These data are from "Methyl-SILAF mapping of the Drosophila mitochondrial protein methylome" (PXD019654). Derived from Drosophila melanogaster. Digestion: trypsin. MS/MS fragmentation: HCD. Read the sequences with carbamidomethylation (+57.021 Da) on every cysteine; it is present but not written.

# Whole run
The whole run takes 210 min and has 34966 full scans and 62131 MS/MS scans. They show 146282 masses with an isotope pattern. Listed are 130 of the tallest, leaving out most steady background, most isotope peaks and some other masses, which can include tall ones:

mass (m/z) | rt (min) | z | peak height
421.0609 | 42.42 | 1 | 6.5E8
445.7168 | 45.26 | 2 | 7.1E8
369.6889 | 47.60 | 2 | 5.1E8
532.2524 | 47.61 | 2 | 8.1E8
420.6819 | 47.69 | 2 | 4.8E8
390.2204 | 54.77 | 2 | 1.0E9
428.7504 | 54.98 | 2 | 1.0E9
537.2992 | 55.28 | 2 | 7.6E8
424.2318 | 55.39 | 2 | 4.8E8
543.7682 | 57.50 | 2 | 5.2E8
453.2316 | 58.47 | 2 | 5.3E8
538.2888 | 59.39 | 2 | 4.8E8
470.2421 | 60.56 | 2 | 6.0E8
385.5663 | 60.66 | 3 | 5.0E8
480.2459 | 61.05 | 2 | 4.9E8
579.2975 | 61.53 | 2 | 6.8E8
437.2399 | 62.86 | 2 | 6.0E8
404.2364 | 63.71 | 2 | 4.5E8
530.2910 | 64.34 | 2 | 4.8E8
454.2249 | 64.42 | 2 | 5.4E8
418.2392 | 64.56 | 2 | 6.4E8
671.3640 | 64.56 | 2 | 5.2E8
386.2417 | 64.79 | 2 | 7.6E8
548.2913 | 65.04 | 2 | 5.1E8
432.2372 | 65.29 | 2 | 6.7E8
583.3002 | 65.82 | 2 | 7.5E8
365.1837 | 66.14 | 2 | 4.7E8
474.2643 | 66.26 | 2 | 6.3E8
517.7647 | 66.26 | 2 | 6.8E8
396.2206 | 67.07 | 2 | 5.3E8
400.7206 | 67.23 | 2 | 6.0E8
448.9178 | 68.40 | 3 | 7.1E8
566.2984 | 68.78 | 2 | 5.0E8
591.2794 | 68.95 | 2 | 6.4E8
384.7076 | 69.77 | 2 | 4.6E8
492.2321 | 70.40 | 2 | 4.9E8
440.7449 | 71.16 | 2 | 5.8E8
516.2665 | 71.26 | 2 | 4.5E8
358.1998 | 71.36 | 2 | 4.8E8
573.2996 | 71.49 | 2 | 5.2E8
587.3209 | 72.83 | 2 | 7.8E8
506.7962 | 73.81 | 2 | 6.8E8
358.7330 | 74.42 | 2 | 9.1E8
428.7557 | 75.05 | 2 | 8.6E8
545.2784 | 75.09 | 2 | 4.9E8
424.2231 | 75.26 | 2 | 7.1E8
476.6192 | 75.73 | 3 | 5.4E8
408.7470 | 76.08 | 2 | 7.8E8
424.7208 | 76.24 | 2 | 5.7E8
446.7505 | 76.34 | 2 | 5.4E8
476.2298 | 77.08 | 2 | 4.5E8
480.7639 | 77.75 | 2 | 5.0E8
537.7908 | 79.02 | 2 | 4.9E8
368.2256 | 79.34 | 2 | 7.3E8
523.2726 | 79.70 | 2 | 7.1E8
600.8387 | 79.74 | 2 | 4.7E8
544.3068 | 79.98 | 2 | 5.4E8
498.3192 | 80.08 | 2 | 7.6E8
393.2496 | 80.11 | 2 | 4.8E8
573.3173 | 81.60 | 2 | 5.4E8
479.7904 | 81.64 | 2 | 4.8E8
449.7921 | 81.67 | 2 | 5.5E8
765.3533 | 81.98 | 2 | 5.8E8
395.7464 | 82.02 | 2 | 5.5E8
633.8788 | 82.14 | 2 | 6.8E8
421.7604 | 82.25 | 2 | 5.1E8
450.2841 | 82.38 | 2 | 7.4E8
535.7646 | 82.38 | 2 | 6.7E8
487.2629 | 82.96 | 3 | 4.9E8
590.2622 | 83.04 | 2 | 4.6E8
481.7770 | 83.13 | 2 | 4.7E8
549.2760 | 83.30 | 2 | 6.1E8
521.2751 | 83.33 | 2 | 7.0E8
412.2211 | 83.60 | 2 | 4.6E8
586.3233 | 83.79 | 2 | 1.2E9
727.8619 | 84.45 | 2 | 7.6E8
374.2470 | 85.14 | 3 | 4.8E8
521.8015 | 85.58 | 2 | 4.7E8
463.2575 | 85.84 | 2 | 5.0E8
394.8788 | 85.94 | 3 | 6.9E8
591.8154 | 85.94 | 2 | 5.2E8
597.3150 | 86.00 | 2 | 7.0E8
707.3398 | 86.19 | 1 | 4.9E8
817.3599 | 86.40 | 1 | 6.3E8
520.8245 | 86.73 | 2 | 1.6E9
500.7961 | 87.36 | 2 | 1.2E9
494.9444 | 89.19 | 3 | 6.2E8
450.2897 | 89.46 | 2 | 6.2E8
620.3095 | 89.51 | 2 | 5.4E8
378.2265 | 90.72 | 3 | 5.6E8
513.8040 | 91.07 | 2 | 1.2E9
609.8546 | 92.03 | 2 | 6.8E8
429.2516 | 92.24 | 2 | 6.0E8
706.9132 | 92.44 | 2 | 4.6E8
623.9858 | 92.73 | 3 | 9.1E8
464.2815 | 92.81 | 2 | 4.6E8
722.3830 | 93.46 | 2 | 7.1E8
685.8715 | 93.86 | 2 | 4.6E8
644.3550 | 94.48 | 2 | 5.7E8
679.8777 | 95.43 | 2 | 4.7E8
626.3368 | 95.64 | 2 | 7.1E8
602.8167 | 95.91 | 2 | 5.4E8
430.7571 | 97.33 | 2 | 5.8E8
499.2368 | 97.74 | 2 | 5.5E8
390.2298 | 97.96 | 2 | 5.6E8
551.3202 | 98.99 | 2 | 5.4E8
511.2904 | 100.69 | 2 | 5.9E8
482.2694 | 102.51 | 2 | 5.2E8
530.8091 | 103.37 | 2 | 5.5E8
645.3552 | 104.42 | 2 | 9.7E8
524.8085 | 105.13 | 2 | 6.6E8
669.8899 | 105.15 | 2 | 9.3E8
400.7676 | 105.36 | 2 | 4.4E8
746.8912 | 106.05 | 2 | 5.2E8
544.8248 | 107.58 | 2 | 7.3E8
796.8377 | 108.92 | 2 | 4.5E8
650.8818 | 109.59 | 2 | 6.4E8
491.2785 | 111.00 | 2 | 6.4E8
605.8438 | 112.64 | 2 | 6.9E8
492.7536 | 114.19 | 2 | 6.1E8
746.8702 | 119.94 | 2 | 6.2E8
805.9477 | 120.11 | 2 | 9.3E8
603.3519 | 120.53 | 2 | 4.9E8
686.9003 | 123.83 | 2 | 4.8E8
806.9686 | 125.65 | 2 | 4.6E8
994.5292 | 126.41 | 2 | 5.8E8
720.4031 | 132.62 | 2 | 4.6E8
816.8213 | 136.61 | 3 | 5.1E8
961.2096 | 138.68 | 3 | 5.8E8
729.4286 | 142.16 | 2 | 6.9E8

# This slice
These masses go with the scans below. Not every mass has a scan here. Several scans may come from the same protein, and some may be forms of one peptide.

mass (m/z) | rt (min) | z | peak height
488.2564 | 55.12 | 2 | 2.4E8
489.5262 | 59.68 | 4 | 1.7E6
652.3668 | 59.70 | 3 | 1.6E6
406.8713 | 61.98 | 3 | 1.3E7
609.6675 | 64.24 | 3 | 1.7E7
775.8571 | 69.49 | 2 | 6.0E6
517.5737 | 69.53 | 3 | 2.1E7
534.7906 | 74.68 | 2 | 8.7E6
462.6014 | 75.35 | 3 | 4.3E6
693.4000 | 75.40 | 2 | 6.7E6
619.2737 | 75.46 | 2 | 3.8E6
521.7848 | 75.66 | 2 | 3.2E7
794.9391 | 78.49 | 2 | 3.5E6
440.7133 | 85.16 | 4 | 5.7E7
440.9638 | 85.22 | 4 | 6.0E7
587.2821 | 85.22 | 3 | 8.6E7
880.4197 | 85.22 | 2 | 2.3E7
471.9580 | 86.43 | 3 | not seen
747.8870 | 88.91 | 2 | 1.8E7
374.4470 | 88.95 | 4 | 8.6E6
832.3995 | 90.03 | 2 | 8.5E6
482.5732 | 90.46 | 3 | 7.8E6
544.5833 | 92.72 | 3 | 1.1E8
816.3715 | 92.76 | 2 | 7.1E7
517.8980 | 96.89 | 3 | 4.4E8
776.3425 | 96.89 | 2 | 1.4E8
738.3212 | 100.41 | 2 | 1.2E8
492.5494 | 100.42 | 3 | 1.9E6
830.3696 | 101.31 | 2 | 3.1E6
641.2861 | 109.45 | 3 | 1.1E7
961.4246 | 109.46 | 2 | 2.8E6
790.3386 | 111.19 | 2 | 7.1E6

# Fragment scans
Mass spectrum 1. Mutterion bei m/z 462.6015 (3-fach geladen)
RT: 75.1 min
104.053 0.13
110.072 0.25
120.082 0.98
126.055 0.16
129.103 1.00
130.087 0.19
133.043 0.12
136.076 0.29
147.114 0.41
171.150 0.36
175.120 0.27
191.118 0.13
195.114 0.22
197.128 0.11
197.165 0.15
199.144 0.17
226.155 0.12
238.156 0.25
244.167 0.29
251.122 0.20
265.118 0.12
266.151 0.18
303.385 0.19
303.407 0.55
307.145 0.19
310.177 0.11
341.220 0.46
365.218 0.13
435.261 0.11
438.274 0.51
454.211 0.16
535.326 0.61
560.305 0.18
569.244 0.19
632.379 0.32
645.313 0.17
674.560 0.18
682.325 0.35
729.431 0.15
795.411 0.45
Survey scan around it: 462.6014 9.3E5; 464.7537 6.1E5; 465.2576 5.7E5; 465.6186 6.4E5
Explained peaks: 147.114 is y1+ | 244.167 is y2+ | 341.220 is y3+ | 438.274 is y4+ | 535.326 is y5+ | 632.379 is y6+ | 729.431 is y7+ | 365.218 is y7++ | 199.144 is b2+ | 560.305 is b5+ | 129.103 is y1-H2O+ | 130.087 is y1-NH3+ | 226.155 is y2-H2O+ | 171.150 is a2+ | 136.076 is Y immonium
Assignment: VVYTPPPPPPPPK (high)

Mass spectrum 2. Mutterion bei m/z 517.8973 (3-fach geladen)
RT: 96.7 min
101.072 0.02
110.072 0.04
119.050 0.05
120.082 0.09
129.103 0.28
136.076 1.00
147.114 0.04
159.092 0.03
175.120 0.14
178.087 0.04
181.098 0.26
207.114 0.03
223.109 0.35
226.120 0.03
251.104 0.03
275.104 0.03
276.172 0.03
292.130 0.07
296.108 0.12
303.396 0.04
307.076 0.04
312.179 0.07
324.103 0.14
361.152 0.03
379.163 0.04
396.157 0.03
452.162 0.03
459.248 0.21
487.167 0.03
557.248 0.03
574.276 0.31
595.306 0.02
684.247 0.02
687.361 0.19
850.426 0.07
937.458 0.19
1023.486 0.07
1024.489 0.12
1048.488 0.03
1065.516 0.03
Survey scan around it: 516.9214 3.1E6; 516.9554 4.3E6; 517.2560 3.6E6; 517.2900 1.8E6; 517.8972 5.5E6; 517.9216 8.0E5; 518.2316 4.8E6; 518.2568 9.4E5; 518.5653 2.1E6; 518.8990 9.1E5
Explained peaks: 175.120 is y1+ | 312.179 is y2+ | 459.248 is y3+ | 574.276 is y4+ | 687.361 is y5+ | 850.426 is y6+ | 937.458 is y7+ | 1065.516 is y8+ | 324.103 is b2+ | 487.167 is b3+ | 557.248 is y4-NH3+ | 1048.488 is y8-NH3+ | 684.247 is b5-H2O+ | 296.108 is a2+ | 223.109 is int SY-CO | 251.104 is int SY | 292.130 is int YQ | 361.152 is int YQS-H2O | 379.163 is int YQS | 452.162 is int CYQ | 101.072 is Q immonium | 110.072 is H immonium | 120.082 is F immonium | 136.076 is Y immonium
Assignment: YCYQSYIDFHR (high)

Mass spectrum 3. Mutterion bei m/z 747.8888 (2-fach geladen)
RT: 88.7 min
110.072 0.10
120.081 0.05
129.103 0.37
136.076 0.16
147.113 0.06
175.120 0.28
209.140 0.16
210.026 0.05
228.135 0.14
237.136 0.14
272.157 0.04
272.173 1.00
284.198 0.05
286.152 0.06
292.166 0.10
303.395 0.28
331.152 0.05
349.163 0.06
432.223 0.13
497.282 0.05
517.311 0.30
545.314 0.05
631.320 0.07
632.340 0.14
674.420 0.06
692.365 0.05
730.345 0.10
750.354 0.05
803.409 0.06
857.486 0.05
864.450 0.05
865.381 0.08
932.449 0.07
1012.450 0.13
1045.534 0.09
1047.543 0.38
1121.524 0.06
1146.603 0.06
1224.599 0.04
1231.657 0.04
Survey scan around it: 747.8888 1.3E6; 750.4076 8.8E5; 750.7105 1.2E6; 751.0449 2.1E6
Explained peaks: 175.120 is y1+ | 272.173 is y2+ | 631.320 is y5+ | 803.409 is y7+ | 932.449 is y8+ | 1045.534 is y9+ | 692.365 is b6+ | 864.450 is b8+ | 432.223 is b4-H2O+ | 545.314 is b5-H2O+ | 120.081 is F immonium | 136.076 is Y immonium
Assignment: SAYKLETAPFDPR (high)

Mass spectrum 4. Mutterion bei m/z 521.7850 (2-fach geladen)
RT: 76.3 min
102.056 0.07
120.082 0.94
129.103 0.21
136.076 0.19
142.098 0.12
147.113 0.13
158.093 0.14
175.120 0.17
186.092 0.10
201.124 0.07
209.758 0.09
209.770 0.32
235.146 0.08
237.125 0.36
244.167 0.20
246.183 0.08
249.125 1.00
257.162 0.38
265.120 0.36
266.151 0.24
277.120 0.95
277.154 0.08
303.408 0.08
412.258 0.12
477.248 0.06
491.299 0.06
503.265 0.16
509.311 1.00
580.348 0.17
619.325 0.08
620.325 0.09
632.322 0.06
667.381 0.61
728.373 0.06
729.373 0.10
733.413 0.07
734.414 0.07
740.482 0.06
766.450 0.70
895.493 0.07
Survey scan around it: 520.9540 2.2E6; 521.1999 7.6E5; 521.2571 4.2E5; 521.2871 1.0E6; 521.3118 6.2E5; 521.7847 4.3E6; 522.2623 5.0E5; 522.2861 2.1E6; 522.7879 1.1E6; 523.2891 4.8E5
Explained peaks: 147.113 is y1+ | 244.167 is y2+ | 412.258 is y4+ | 509.311 is y5+ | 580.348 is y6+ | 667.381 is y7+ | 766.450 is y8+ | 895.493 is y9+ | 277.120 is b2+ | 129.103 is y1-H2O+ | 249.125 is a2+ | 266.151 is int APP | 102.056 is E immonium | 120.082 is F immonium
Assignment: FEVSAPPAPK (high)

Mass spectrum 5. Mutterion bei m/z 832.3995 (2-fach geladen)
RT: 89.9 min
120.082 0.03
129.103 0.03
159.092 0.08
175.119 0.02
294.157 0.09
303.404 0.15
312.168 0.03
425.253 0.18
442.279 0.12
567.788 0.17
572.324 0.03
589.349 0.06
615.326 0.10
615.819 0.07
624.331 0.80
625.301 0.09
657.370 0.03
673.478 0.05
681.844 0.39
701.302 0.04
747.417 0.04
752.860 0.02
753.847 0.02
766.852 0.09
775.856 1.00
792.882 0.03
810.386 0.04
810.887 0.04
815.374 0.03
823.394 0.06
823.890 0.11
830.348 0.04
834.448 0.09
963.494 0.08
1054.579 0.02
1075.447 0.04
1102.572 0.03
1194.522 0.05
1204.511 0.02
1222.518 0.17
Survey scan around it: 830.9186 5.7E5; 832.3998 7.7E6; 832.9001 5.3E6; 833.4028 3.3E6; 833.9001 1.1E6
Explained peaks: 442.279 is y4+ | 589.349 is y5+ | 747.417 is y7+ | 834.448 is y8+ | 963.494 is y9+ | 624.331 is y11++ | 681.844 is y12++ | 701.302 is b5+ | 830.348 is b6+ | 1075.447 is b9+ | 1222.518 is b10+ | 766.852 is b13++ | 425.253 is y4-NH3+ | 572.324 is y5-NH3+ | 1102.572 is y10-NH3+ | 615.326 is y11-H2O++ | 615.819 is y11-NH3++ | 1204.511 is b10-H2O+ | 1194.522 is a10+ | 823.394 is prec-H2O++ | 823.890 is prec-NH3++ | 120.082 is F immonium | 159.092 is W immonium
Assignment: WDDQRESGTFPGRI (high)

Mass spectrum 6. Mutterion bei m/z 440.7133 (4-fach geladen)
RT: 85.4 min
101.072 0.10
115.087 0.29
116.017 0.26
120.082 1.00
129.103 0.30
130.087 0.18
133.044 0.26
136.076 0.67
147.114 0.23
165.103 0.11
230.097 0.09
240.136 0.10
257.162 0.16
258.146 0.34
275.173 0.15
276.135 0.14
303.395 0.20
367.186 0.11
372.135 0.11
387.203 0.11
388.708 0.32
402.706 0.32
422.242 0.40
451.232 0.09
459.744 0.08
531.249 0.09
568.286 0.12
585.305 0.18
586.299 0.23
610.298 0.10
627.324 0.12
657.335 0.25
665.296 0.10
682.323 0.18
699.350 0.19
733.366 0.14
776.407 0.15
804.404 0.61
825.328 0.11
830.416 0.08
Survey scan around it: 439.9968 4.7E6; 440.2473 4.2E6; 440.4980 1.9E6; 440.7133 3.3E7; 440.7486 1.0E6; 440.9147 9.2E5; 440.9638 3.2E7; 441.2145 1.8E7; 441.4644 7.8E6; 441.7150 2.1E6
Explained peaks: 147.114 is y1+ | 275.173 is y2+ | 422.242 is y3+ | 585.305 is y4+ | 699.350 is y5+ | 586.299 is b5+ | 733.366 is b6+ | 367.186 is b6++ | 804.404 is b7+ | 402.706 is b7++ | 451.232 is b8++ | 531.249 is b9++ | 129.103 is y1-H2O+ | 130.087 is y1-NH3+ | 257.162 is y2-H2O+ | 258.146 is y2-NH3+ | 682.323 is y5-NH3+ | 568.286 is b5-H2O+ | 776.407 is a7+ | 276.135 is int FQ | 372.135 is int PCN | 101.072 is Q immonium | 120.082 is F immonium | 133.044 is C(cam) immonium | 136.076 is Y immonium
Assignment: KRGEDFAPCNYFQK (high)

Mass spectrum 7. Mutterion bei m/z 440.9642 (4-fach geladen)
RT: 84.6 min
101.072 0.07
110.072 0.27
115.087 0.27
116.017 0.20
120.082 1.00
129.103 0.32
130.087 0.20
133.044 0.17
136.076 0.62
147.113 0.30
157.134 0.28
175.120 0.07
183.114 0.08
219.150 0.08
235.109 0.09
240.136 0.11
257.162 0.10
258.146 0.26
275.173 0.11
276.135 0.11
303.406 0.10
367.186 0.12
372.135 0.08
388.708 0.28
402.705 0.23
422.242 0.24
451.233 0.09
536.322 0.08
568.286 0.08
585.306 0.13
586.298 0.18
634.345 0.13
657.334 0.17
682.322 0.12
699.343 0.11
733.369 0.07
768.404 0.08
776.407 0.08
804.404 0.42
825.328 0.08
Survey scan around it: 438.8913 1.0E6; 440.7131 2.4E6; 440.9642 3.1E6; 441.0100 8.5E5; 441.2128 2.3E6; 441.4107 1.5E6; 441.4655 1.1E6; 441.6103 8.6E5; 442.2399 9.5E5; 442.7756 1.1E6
Explained peaks: 147.113 is y1+ | 275.173 is y2+ | 422.242 is y3+ | 585.306 is y4+ | 699.343 is y5+ | 586.298 is b5+ | 733.369 is b6+ | 367.186 is b6++ | 804.404 is b7+ | 402.705 is b7++ | 451.233 is b8++ | 129.103 is y1-H2O+ | 130.087 is y1-NH3+ | 257.162 is y2-H2O+ | 258.146 is y2-NH3+ | 682.322 is y5-NH3+ | 568.286 is b5-H2O+ | 776.407 is a7+ | 276.135 is int FQ | 372.135 is int PCN | 101.072 is Q immonium | 120.082 is F immonium | 133.044 is C(cam) immonium | 136.076 is Y immonium
Assignment: KRGEDFAPCNYFQK at M+1 (high)

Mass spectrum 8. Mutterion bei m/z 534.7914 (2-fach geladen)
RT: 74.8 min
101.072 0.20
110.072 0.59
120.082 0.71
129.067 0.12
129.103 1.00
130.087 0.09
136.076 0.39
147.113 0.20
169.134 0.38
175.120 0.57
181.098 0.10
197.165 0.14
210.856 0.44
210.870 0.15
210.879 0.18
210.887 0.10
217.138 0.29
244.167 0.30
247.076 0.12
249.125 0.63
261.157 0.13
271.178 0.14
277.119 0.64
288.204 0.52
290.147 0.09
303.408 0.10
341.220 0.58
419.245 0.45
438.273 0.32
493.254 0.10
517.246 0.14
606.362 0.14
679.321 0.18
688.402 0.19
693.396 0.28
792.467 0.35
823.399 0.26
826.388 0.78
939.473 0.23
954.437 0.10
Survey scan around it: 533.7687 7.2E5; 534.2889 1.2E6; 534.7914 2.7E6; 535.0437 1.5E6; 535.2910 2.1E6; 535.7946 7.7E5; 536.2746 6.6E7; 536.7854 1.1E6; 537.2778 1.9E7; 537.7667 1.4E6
Explained peaks: 147.113 is y1+ | 244.167 is y2+ | 341.220 is y3+ | 438.273 is y4+ | 606.362 is y6+ | 693.396 is y7+ | 792.467 is y8+ | 277.119 is b2+ | 129.103 is y1-H2O+ | 130.087 is y1-NH3+ | 249.125 is a2+ | 120.082 is F immonium
Assignment: FEVSAPPPPK (high)

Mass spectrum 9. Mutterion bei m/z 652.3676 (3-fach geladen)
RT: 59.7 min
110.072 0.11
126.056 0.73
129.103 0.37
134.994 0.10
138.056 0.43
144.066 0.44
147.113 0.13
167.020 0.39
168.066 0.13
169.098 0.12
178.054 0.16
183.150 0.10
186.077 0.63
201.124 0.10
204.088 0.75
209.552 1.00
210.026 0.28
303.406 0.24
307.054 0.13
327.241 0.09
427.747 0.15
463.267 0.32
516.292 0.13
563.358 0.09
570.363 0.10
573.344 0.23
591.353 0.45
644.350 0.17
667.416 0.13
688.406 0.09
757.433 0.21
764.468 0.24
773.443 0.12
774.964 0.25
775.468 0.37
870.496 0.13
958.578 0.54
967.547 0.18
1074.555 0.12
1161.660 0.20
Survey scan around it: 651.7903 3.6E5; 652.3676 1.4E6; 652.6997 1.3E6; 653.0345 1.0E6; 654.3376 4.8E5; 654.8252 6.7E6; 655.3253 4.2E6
Explained peaks: 147.113 is y1+ | 570.363 is y5+ | 667.416 is y6+ | 764.468 is y7+ | 958.578 is y9+ | 327.241 is b3+ | 591.353 is b5+ | 688.406 is b6+ | 129.103 is y1-H2O+ | 573.344 is b5-H2O+ | 563.358 is a5+ | 138.056 is oxonium HexNAc fragment | 144.066 is oxonium HexNAc fragment | 168.066 is oxonium HexNAc-2H2O | 186.077 is oxonium HexNAc-H2O | 204.088 is oxonium HexNAc | 774.964 is Y0++ | 775.468 is Y0++ M+1
Assignment: KVVYTPPPPPPTKK plus O-linked sugar of composition HexNAc2 (+406.159 Da), site not determined (fairly high)

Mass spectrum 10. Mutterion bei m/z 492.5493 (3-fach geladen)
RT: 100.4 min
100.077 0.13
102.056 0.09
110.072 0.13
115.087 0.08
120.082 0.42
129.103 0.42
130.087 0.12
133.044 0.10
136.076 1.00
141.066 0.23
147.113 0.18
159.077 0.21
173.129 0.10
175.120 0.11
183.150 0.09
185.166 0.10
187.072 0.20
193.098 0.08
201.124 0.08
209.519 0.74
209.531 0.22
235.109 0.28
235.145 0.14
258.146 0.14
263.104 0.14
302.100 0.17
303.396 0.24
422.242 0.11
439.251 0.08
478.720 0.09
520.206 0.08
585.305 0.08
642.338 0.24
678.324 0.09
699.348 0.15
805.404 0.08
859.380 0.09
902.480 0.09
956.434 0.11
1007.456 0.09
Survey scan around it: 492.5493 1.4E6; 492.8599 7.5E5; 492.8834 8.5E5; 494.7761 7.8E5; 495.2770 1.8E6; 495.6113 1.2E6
Against scan 6, the neutral mass is about 284.20 Da lighter. Recurring here: scan 6's y1+, y3+, y4+ and y5+. Shifted by that mass: that scan's b5+ to 302.100 (b3+ here), b7+ to 520.206 (b5+ here).
Explained peaks: 147.113 is y1+ | 422.242 is y3+ | 585.305 is y4+ | 699.348 is y5+ | 859.380 is y6+ | 956.434 is y7+ | 478.720 is y7++ | 187.072 is b2+ | 302.100 is b3+ | 520.206 is b5+ | 129.103 is y1-H2O+ | 130.087 is y1-NH3+ | 258.146 is y2-NH3+ | 159.077 is a2+ | 235.109 is int DF-CO | 263.104 is int DF | 102.056 is E immonium | 120.082 is F immonium | 133.044 is C(cam) immonium | 136.076 is Y immonium
Assignment: GEDFAPCNYFQK (high)

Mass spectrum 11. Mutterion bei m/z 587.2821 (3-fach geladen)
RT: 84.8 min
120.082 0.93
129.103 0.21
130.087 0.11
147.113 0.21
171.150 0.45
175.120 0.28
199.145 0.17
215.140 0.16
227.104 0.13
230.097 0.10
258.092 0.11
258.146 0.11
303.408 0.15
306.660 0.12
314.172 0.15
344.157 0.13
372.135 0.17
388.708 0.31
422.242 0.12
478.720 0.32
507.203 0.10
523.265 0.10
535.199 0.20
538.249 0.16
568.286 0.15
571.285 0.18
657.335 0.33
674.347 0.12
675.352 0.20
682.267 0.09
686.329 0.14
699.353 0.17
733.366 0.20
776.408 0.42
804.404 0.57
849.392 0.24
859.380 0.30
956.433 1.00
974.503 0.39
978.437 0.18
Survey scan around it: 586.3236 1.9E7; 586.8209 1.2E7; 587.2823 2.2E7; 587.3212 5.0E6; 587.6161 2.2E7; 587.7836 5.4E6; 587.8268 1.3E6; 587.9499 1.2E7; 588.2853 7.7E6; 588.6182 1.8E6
The same neutral mass as scan 6, at another charge. Recurring here: that scan's b6+, b7+, y1+, y3+ and y5+.
Explained peaks: 147.113 is y1+ | 422.242 is y3+ | 699.353 is y5+ | 859.380 is y6+ | 956.433 is y7+ | 478.720 is y7++ | 733.366 is b6+ | 804.404 is b7+ | 129.103 is y1-H2O+ | 130.087 is y1-NH3+ | 258.146 is y2-NH3+ | 568.286 is b5-H2O+ | 776.408 is a7+ | 230.097 is int PC-CO | 258.092 is int PC | 372.135 is int PCN | 535.199 is int PCNY | 682.267 is int PCNYF | 120.082 is F immonium
Assignment: KRGEDFAPCNYFQK (fairly high)
Further peaks fit a co-eluting peptide: VPEYYSFNR, 2+, precursor 587.78. Ions: 175.120 is y1+ | 523.265 is y4+ | 686.329 is y5+ | 849.392 is y6+ | 978.437 is y7+

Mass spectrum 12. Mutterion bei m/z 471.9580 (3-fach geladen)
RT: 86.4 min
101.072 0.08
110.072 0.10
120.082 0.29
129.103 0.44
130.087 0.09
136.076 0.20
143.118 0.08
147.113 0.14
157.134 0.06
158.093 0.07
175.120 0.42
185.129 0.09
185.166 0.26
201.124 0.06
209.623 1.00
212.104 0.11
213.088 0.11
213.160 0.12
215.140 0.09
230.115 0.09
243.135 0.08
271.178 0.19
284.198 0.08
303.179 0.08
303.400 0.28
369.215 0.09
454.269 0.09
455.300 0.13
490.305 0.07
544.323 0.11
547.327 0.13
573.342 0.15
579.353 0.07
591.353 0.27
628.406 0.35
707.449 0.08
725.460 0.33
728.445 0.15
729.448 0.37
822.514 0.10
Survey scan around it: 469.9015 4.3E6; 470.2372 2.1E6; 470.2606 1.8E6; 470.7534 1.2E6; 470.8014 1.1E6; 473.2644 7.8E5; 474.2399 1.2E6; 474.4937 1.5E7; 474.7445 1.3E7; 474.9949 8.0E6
Explained peaks: 147.113 is y1+ | 628.406 is y6+ | 725.460 is y7+ | 822.514 is y8+ | 490.305 is b4+ | 591.353 is b5+ | 129.103 is y1-H2O+ | 130.087 is y1-NH3+ | 707.449 is y7-H2O+ | 573.342 is b5-H2O+ | 284.198 is int GIL | 369.215 is int PTGI | 579.353 is int PPTGIL | 136.076 is Y immonium
Assignment: KVVYTPPPTGILK at M+1 (fairly high)

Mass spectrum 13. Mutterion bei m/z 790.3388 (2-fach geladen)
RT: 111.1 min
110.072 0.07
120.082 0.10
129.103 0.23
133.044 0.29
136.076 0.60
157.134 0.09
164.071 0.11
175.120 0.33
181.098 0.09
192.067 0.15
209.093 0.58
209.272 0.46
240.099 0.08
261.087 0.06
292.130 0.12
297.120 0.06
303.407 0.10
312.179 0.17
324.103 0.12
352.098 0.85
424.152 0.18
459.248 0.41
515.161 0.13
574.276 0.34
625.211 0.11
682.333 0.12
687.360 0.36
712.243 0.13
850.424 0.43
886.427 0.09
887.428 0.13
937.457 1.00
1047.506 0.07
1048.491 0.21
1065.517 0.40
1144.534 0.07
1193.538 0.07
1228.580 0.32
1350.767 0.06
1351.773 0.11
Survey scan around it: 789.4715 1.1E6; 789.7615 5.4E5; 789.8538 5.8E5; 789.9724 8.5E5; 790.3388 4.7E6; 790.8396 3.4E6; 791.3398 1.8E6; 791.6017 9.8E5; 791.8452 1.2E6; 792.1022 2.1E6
Against scan 2, the neutral mass is about 27.99 Da heavier. Recurring here: scan 2's y1+, y2+, y3+, y4+, y5+, y6+, y7+ and y8+. Moved by the same mass: that scan's b2+ to 352.098, b3+ to 515.161.
Explained peaks: 175.120 is y1+ | 312.179 is y2+ | 459.248 is y3+ | 574.276 is y4+ | 687.360 is y5+ | 850.424 is y6+ | 937.457 is y7+ | 1065.517 is y8+ | 1228.580 is y9+ | 192.067 is b1+ | 352.098 is b2+ | 515.161 is b3+ | 1047.506 is y8-H2O+ | 1048.491 is y8-NH3+ | 625.211 is b4-H2O+ | 712.243 is b5-H2O+ | 164.071 is a1+ | 324.103 is a2+ | 292.130 is int YQ | 110.072 is H immonium | 120.082 is F immonium | 133.044 is C(cam) immonium | 136.076 is Y immonium
Assignment: (fo)-YCYQSYIDFHR (fairly high)

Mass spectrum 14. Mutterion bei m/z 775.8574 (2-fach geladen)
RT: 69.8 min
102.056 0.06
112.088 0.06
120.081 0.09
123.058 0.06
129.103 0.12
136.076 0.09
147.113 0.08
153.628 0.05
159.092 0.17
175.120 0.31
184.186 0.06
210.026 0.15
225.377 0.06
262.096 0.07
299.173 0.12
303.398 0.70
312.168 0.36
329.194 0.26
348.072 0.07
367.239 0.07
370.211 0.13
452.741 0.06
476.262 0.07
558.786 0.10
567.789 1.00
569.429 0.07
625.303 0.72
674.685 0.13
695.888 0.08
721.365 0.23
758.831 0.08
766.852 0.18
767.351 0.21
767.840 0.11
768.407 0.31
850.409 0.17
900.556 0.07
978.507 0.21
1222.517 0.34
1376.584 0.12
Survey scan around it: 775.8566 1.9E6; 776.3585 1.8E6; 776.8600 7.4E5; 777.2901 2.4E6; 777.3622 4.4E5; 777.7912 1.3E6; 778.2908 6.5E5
Relative to scan 5, the neutral mass is about 113.08 Da lighter. The peaks in common include that scan's b10+. Moved by the same mass, divided by the ion's charge: scan 5's y4+ to 329.194 (y3+ here), y5+ to 476.262 (y4+ here), y8+ to 721.365 (y7+ here), y9+ to 850.409 (y8+ here), y11++ to 567.789 (y10++ here).
Explained peaks: 175.120 is y1+ | 329.194 is y3+ | 476.262 is y4+ | 721.365 is y7+ | 850.409 is y8+ | 567.789 is y10++ | 625.303 is y11++ | 1222.517 is b10+ | 1376.584 is b12+ | 312.168 is y3-NH3+ | 558.786 is y10-H2O++ | 766.852 is prec-H2O++ | 102.056 is E immonium | 112.088 is R-NH3 immonium | 120.081 is F immonium | 159.092 is W immonium | 767.351 is prec-H2O++ M+1
Assignment: WDDQRESGTFPGR (high)

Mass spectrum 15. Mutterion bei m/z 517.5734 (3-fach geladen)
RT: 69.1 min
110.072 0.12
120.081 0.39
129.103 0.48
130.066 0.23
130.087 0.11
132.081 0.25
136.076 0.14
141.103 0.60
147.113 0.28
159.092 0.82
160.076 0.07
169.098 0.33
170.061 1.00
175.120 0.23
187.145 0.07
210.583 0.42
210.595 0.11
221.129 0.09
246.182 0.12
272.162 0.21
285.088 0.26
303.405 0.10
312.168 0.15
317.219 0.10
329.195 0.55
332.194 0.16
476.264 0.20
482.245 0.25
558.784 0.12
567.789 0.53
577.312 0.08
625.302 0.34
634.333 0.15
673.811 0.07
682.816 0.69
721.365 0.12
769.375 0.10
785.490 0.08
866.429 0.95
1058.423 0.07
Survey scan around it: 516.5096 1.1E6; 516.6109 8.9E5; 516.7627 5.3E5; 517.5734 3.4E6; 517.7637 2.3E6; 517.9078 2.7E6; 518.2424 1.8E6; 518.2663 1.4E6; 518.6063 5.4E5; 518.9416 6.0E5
Same neutral mass as scan 14, in a different charge state. Shared peaks include scan 14's y1+, y3+, y4+, y7+, y10++ and y11++.
Explained peaks: 175.120 is y1+ | 329.195 is y3+ | 476.264 is y4+ | 577.312 is y5+ | 634.333 is y6+ | 721.365 is y7+ | 567.789 is y10++ | 625.302 is y11++ | 682.816 is y12++ | 312.168 is y3-NH3+ | 558.784 is y10-H2O++ | 673.811 is y12-H2O++ | 1058.423 is b9-NH3+ | 120.081 is F immonium | 159.092 is W immonium
Assignment: WDDQRESGTFPGR (high)

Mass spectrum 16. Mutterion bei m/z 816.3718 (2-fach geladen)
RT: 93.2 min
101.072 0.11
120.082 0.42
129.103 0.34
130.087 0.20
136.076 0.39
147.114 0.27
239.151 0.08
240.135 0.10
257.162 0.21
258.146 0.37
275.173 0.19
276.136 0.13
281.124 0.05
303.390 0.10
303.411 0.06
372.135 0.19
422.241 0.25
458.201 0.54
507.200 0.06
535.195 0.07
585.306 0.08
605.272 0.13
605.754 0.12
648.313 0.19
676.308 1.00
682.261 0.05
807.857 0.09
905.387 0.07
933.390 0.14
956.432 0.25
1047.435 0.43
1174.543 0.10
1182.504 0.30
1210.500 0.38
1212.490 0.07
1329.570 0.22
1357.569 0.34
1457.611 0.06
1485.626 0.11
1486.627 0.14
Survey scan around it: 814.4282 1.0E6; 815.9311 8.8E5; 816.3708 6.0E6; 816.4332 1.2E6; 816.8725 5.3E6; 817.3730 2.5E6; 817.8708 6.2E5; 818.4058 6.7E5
Against scan 6, this peptide measures about 128.10 Da lighter. The peaks in common include that scan's y1+, y2+, y3+ and y4+. Shifted by that mass: that scan's b5+ to 458.201 (b4+ here), b6+ to 605.272 (b5+ here), b7+ to 676.308 (b6+ here).
Explained peaks: 147.114 is y1+ | 275.173 is y2+ | 422.241 is y3+ | 585.306 is y4+ | 956.432 is y7+ | 1174.543 is y9+ | 458.201 is b4+ | 605.272 is b5+ | 676.308 is b6+ | 933.390 is b8+ | 1047.435 is b9+ | 1210.500 is b10+ | 605.754 is b10++ | 1357.569 is b11+ | 1485.626 is b12+ | 129.103 is y1-H2O+ | 130.087 is y1-NH3+ | 257.162 is y2-H2O+ | 258.146 is y2-NH3+ | 1457.611 is y12-H2O+ | 648.313 is a6+ | 1182.504 is a10+ | 1329.570 is a11+ | 807.857 is prec-NH3++ | 276.136 is int FQ | 372.135 is int PCN | 535.195 is int PCNY | 101.072 is Q immonium | 120.082 is F immonium | 136.076 is Y immonium | 1486.627 is b12+ M+1
Assignment: RGEDFAPCNYFQK (high)

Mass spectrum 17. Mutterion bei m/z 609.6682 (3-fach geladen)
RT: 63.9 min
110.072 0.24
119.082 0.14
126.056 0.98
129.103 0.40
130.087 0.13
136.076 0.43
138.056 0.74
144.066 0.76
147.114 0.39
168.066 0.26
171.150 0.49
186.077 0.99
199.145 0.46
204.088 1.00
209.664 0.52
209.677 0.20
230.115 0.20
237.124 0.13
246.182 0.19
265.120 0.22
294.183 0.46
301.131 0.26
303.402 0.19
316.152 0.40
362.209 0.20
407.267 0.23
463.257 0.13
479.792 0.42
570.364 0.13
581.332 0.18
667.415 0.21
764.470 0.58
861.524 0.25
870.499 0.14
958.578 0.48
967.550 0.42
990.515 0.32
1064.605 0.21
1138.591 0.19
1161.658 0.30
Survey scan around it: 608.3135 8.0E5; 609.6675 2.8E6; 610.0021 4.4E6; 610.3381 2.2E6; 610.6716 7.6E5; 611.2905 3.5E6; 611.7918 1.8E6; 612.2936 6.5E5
Explained peaks: none
Assignment: unidentified

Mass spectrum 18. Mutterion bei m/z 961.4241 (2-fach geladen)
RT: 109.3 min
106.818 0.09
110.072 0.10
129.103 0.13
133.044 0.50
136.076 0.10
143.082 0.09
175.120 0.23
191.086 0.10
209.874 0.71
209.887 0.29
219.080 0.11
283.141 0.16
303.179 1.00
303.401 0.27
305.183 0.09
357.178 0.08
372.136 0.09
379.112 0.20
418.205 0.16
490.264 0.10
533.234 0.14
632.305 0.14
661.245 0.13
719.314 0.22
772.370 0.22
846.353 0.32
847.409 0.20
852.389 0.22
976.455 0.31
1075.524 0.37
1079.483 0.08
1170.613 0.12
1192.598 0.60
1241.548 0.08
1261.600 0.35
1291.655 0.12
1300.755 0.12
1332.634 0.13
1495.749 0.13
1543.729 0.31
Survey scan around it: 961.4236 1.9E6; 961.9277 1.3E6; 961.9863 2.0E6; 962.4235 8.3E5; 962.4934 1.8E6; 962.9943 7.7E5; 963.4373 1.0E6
Explained peaks: 175.120 is y1+ | 303.179 is y2+ | 418.205 is y3+ | 533.234 is y4+ | 719.314 is y5+ | 847.409 is y6+ | 976.455 is y7+ | 1075.524 is y8+ | 1261.600 is y9+ | 1332.634 is y10+ | 1543.729 is y12+ | 772.370 is y12++ | 852.389 is y13++ | 219.080 is b2+ | 379.112 is b3+ | 661.245 is b6+ | 191.086 is a2+ | 283.141 is int PNA | 372.136 is int CPN | 133.044 is C(cam) immonium
Assignment: SMCPNAWVEKWDDQR (high)

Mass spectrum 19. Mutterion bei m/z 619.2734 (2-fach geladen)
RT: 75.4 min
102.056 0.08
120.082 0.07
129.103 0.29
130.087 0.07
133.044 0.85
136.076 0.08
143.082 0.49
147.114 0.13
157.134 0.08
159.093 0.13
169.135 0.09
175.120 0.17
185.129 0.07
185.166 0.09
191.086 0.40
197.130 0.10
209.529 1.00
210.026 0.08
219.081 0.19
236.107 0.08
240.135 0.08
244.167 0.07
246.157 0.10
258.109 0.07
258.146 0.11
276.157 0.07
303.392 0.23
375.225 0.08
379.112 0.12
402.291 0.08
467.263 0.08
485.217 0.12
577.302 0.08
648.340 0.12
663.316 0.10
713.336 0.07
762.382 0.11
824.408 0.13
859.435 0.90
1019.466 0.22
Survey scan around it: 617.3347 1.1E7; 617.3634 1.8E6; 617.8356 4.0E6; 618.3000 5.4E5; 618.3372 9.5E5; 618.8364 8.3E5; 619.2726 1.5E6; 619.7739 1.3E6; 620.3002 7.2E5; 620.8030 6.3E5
Relative to scan 18, this peptide measures about 684.30 Da lighter. The peaks in common include that scan's b2+ and b3+. Moved by the same mass: scan 18's y9+ to 577.302 (y4+ here), y10+ to 648.340 (y5+ here), y12+ to 859.435 (y7+ here).
Explained peaks: 147.114 is y1+ | 276.157 is y2+ | 375.225 is y3+ | 577.302 is y4+ | 648.340 is y5+ | 762.382 is y6+ | 859.435 is y7+ | 1019.466 is y8+ | 219.081 is b2+ | 379.112 is b3+ | 129.103 is y1-H2O+ | 130.087 is y1-NH3+ | 258.146 is y2-H2O+ | 191.086 is a2+ | 485.217 is int PNAW(ox) | 102.056 is E immonium | 133.044 is C(cam) immonium | 159.093 is W immonium
Assignment: SMCPNAW(ox)VEK (fairly high)

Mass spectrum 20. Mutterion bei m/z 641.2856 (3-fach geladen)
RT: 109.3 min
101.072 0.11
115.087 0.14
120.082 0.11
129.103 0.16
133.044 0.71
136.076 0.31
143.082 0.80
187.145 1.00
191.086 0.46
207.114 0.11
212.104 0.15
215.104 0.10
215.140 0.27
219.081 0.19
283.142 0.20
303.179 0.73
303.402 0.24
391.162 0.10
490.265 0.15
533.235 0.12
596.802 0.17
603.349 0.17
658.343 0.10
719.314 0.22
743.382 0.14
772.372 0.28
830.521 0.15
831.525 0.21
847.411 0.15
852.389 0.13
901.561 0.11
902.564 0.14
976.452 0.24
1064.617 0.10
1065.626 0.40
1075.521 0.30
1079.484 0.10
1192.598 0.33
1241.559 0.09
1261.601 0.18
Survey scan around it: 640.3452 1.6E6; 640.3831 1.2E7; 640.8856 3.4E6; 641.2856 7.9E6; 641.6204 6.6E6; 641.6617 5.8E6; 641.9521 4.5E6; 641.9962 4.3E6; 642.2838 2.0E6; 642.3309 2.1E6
The same neutral mass as scan 18, in a different charge state and at about the same time. Shared peaks include that scan's y4+, y5+, y6+, y7+, y8+, y9+, y12++ and y13++.
Explained peaks: 303.179 is y2+ | 533.235 is y4+ | 719.314 is y5+ | 847.411 is y6+ | 976.452 is y7+ | 1075.521 is y8+ | 1261.601 is y9+ | 772.372 is y12++ | 852.389 is y13++ | 219.081 is b2+ | 191.086 is a2+ | 283.142 is int PNA | 101.072 is Q immonium | 133.044 is C(cam) immonium
Assignment: SMCPNAWVEKWDDQR (high)

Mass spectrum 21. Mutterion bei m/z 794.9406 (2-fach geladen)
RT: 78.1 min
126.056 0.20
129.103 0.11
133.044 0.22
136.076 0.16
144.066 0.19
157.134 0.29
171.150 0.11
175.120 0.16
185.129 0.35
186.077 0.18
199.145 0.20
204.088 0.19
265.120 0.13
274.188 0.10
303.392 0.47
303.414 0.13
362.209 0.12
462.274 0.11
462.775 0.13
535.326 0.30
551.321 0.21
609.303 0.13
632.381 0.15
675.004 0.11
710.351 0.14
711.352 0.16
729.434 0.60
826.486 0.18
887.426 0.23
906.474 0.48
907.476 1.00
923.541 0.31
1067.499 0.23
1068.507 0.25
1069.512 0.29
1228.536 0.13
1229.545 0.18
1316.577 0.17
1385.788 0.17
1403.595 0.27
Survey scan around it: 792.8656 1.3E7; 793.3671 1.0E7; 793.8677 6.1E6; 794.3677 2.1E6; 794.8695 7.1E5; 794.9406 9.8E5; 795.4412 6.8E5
Explained peaks: 535.326 is y5+ | 632.381 is y6+ | 729.434 is y7+ | 826.486 is y8+ | 923.541 is y9+ | 462.274 is y9++ | 199.145 is b2+ | 362.209 is b3+ | 129.103 is y1-H2O+ | 171.150 is a2+ | 144.066 is oxonium HexNAc fragment | 186.077 is oxonium HexNAc-H2O | 204.088 is oxonium HexNAc | 1385.788 is Y0+ | 136.076 is Y immonium | 462.775 is y9++ M+1
Assignment: VVYT(O-HexNAc1)PPPPPPPPK (fairly high)

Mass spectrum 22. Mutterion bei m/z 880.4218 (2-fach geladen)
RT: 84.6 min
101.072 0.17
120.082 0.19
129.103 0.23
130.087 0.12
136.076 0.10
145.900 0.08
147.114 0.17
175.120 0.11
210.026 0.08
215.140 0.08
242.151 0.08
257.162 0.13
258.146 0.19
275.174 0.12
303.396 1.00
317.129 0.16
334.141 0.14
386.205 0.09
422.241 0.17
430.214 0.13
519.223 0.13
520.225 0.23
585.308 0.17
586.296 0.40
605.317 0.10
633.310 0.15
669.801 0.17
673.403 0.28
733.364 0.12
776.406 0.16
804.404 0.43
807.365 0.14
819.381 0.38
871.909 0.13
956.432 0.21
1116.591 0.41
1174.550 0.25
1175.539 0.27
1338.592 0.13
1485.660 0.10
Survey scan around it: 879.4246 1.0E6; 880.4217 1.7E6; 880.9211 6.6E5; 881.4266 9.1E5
The same neutral mass as scan 11, at another charge and at about the same time. Recurring here: that scan's b6+, b7+, y1+, y3+ and y7+.
Explained peaks: 147.114 is y1+ | 275.174 is y2+ | 422.241 is y3+ | 585.308 is y4+ | 956.432 is y7+ | 1174.550 is y9+ | 586.296 is b5+ | 733.364 is b6+ | 804.404 is b7+ | 1175.539 is b10+ | 1338.592 is b11+ | 669.801 is b11++ | 1485.660 is b12+ | 807.365 is b13++ | 129.103 is y1-H2O+ | 130.087 is y1-NH3+ | 257.162 is y2-H2O+ | 258.146 is y2-NH3+ | 776.406 is a7+ | 871.909 is prec-NH3++ | 334.141 is int DFA | 101.072 is Q immonium | 120.082 is F immonium | 136.076 is Y immonium
Assignment: KRGEDFAPCNYFQK (high)

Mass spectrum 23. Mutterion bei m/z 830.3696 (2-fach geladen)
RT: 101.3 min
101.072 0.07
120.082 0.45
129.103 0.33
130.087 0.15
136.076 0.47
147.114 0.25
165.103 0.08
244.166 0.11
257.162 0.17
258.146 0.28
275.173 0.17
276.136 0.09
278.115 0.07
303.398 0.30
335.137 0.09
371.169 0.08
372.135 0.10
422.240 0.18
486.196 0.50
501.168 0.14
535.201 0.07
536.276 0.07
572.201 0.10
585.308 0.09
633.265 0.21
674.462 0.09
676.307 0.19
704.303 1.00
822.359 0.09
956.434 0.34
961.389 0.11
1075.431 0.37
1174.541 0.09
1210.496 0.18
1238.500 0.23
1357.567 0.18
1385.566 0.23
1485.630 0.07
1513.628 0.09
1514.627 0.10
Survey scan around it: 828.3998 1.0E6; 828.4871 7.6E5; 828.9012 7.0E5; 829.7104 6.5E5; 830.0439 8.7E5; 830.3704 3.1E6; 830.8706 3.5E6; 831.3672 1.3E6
Against scan 16, this peptide measures about 28.00 Da heavier. Shared peaks include that scan's y1+, y2+, y3+, y4+, y7+ and y9+. Shifted by that mass: that scan's b4+ to 486.196, b5+ to 633.265, b6+ to 704.303, b8+ to 961.389, b9+ to 1075.431.
Explained peaks: 147.114 is y1+ | 275.173 is y2+ | 422.240 is y3+ | 585.308 is y4+ | 956.434 is y7+ | 1174.541 is y9+ | 371.169 is b3+ | 486.196 is b4+ | 633.265 is b5+ | 704.303 is b6+ | 961.389 is b8+ | 1075.431 is b9+ | 1238.500 is b10+ | 1385.566 is b11+ | 1513.628 is b12+ | 129.103 is y1-H2O+ | 130.087 is y1-NH3+ | 257.162 is y2-H2O+ | 258.146 is y2-NH3+ | 676.307 is a6+ | 1210.496 is a10+ | 1357.567 is a11+ | 1485.630 is a12+ | 276.136 is int FQ | 278.115 is int NY | 372.135 is int PCN | 535.201 is int PCNY | 101.072 is Q immonium | 120.082 is F immonium | 136.076 is Y immonium | 1514.627 is b12+ M+1
Assignment: (fo)-RGEDFAPCNYFQK (medium)

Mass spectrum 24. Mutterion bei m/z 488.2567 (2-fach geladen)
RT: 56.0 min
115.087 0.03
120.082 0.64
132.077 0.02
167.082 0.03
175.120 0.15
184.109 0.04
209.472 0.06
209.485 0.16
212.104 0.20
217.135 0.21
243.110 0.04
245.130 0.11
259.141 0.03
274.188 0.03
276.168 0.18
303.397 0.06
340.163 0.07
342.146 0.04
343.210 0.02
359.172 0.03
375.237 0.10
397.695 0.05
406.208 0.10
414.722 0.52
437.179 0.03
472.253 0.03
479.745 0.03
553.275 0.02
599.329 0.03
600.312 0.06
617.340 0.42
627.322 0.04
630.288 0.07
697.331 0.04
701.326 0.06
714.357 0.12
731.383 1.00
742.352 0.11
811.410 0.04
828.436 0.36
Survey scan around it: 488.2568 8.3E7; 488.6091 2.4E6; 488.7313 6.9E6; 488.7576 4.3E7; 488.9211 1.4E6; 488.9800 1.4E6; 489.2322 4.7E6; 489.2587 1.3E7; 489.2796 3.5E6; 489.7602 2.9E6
Explained peaks: 175.120 is y1+ | 276.168 is y2+ | 375.237 is y3+ | 617.340 is y5+ | 731.383 is y6+ | 828.436 is y7+ | 414.722 is y7++ | 245.130 is b2+ | 359.172 is b3+ | 259.141 is y2-NH3+ | 472.253 is y4-NH3+ | 599.329 is y5-H2O+ | 600.312 is y5-NH3+ | 714.357 is y6-NH3+ | 811.410 is y7-NH3+ | 406.208 is y7-NH3++ | 342.146 is b3-NH3+ | 217.135 is a2+ | 479.745 is prec-NH3++ | 184.109 is int PN-CO | 212.104 is int PN | 243.110 is int NQ | 340.163 is int PNQ | 553.275 is int PNQNV | 120.082 is F immonium
Assignment: FPNQNVTR (high)

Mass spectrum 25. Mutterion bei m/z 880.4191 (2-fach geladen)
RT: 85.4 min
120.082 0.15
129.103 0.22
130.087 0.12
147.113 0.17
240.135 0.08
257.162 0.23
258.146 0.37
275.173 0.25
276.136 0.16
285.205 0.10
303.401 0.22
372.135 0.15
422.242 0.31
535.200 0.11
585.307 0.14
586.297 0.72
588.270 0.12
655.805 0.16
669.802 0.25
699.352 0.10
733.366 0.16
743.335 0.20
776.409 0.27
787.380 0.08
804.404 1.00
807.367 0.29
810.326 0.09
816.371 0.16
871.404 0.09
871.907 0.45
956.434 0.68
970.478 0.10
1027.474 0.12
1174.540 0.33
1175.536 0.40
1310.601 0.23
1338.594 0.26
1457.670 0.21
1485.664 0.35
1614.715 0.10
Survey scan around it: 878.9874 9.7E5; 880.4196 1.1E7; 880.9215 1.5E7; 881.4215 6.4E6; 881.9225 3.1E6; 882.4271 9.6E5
The same neutral mass as scan 6, in a different charge state and at about the same time. The peaks in common include scan 6's b5+, b6+, b7+, y1+, y2+, y3+, y4+ and y5+.
Explained peaks: 147.113 is y1+ | 275.173 is y2+ | 422.242 is y3+ | 585.307 is y4+ | 699.352 is y5+ | 956.434 is y7+ | 1027.474 is y8+ | 1174.540 is y9+ | 816.371 is y13++ | 285.205 is b2+ | 586.297 is b5+ | 733.366 is b6+ | 804.404 is b7+ | 1175.536 is b10+ | 588.270 is b10++ | 1338.594 is b11+ | 669.802 is b11++ | 1485.664 is b12+ | 743.335 is b12++ | 807.367 is b13++ | 129.103 is y1-H2O+ | 130.087 is y1-NH3+ | 257.162 is y2-H2O+ | 258.146 is y2-NH3+ | 1614.715 is y13-NH3+ | 787.380 is b7-NH3+ | 776.409 is a7+ | 1310.601 is a11+ | 1457.670 is a12+ | 871.907 is prec-NH3++ | 276.136 is int FQ | 372.135 is int PCN | 535.200 is int PCNY | 810.326 is int PCNYFQ | 120.082 is F immonium
Assignment: KRGEDFAPCNYFQK (high)

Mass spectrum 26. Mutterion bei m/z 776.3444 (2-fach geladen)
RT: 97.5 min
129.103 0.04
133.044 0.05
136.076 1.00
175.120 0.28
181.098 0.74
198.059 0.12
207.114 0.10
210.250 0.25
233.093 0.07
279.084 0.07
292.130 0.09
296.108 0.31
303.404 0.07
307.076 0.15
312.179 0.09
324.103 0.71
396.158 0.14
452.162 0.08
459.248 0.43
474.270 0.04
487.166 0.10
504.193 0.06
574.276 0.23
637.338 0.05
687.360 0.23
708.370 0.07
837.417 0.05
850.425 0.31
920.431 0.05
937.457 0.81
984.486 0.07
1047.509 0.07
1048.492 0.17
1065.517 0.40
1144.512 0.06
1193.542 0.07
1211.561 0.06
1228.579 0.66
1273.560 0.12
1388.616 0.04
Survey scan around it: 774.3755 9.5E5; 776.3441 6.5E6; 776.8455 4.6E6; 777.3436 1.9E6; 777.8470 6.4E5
Same neutral mass as scan 2, in a different charge state. Shared peaks include that scan's y1+, y2+, y3+, y4+, y5+, y6+, y7+ and y8+.
Explained peaks: 175.120 is y1+ | 312.179 is y2+ | 459.248 is y3+ | 574.276 is y4+ | 687.360 is y5+ | 850.425 is y6+ | 937.457 is y7+ | 1065.517 is y8+ | 1228.579 is y9+ | 1388.616 is y10+ | 324.103 is b2+ | 487.166 is b3+ | 920.431 is y7-NH3+ | 1047.509 is y8-H2O+ | 1048.492 is y8-NH3+ | 1211.561 is y9-NH3+ | 296.108 is a2+ | 292.130 is int YQ | 452.162 is int CYQ | 133.044 is C(cam) immonium | 136.076 is Y immonium
Assignment: YCYQSYIDFHR (high)

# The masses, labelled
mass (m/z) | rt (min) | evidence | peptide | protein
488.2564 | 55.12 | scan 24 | FPNQNVTR | Cytochrome c oxidase subunit 6B1 (C1C592)
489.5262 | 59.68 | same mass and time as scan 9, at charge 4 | KVVYTPPPPPPTKK + O-linked sugar of composition HexNAc2 (+406.159 Da) (site open) | Uncharacterized protein (Q8IRB3)
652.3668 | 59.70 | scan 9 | KVVYTPPPPPPTKK with O-linked sugar of composition HexNAc2 (+406.159 Da) (unlocalised) | Uncharacterized protein (Q8IRB3)
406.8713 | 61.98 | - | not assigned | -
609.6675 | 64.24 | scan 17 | not assigned | -
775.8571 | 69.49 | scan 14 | WDDQRESGTFPGR | Cytochrome c oxidase subunit 6B1 (C1C592)
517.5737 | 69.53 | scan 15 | WDDQRESGTFPGR | Cytochrome c oxidase subunit 6B1 (C1C592)
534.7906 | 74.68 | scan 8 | FEVSAPPPPK | Uncharacterized protein (Q8IRB3)
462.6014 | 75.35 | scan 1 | VVYTPPPPPPPPK | Uncharacterized protein (Q8IRB3)
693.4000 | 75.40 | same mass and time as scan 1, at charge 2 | VVYTPPPPPPPPK | Uncharacterized protein (Q8IRB3)
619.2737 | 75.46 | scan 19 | SMCPNAW(ox)VEK | Cytochrome c oxidase subunit 6B1 (C1C592)
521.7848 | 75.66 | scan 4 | FEVSAPPAPK | Uncharacterized protein (Q8IRB3)
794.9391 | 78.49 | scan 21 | VVYT(O-HexNAc1)PPPPPPPPK | Uncharacterized protein (Q8IRB3)
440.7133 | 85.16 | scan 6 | KRGEDFAPCNYFQK | Cytochrome c oxidase subunit 6B1 (C1C592)
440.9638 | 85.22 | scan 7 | KRGEDFAPCNYFQK at M+1 | Cytochrome c oxidase subunit 6B1 (C1C592)
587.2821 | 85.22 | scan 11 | KRGEDFAPCNYFQK | Cytochrome c oxidase subunit 6B1 (C1C592)
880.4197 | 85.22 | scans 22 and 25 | KRGEDFAPCNYFQK | Cytochrome c oxidase subunit 6B1 (C1C592)
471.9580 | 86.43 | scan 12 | KVVYTPPPTGILK at M+1 | Uncharacterized protein (Q8IRB3)
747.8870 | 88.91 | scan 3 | SAYKLETAPFDPR | Cytochrome c oxidase subunit 6B1 (C1C592)
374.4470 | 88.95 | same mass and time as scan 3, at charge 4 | SAYKLETAPFDPR | Cytochrome c oxidase subunit 6B1 (C1C592)
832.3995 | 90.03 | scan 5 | WDDQRESGTFPGRI | Cytochrome c oxidase subunit 6B1 (C1C592)
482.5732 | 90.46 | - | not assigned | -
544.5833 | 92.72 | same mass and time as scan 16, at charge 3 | RGEDFAPCNYFQK | Cytochrome c oxidase subunit 6B1 (C1C592)
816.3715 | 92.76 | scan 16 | RGEDFAPCNYFQK | Cytochrome c oxidase subunit 6B1 (C1C592)
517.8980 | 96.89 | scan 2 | YCYQSYIDFHR | Cytochrome c oxidase subunit 6B1 (C1C592)
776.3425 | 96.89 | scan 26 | YCYQSYIDFHR | Cytochrome c oxidase subunit 6B1 (C1C592)
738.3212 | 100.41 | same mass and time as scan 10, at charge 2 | GEDFAPCNYFQK | Cytochrome c oxidase subunit 6B1 (C1C592)
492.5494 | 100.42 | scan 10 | GEDFAPCNYFQK | Cytochrome c oxidase subunit 6B1 (C1C592)
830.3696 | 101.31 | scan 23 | (fo)-RGEDFAPCNYFQK (uncertain) | Cytochrome c oxidase subunit 6B1 (C1C592), if the peptide is right
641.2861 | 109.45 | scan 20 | SMCPNAWVEKWDDQR | Cytochrome c oxidase subunit 6B1 (C1C592)
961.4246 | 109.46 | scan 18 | SMCPNAWVEKWDDQR | Cytochrome c oxidase subunit 6B1 (C1C592)
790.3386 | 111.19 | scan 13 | (fo)-YCYQSYIDFHR | Cytochrome c oxidase subunit 6B1 (C1C592)

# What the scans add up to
- Scans 1, 4, 8, 9, 12 and 21: 5 peptides of Uncharacterized protein (Dmel\CG32241, Q8IRB3). These scans cover residues 102-111, 137-150, 177-202 and 215-224 of its 415 residues.
- Scans 2, 3, 5, 6, 7, 10, 11, 13, 14, 15, 16, 18, 19, 20, 22, 24, 25 and 26: 10 peptides of Cytochrome c oxidase subunit 6B1 (CG14235-RA, C1C592). These scans cover residues 48-79, 83-96 and 100-123 of its 123 residues. Scan 23 may belong here too.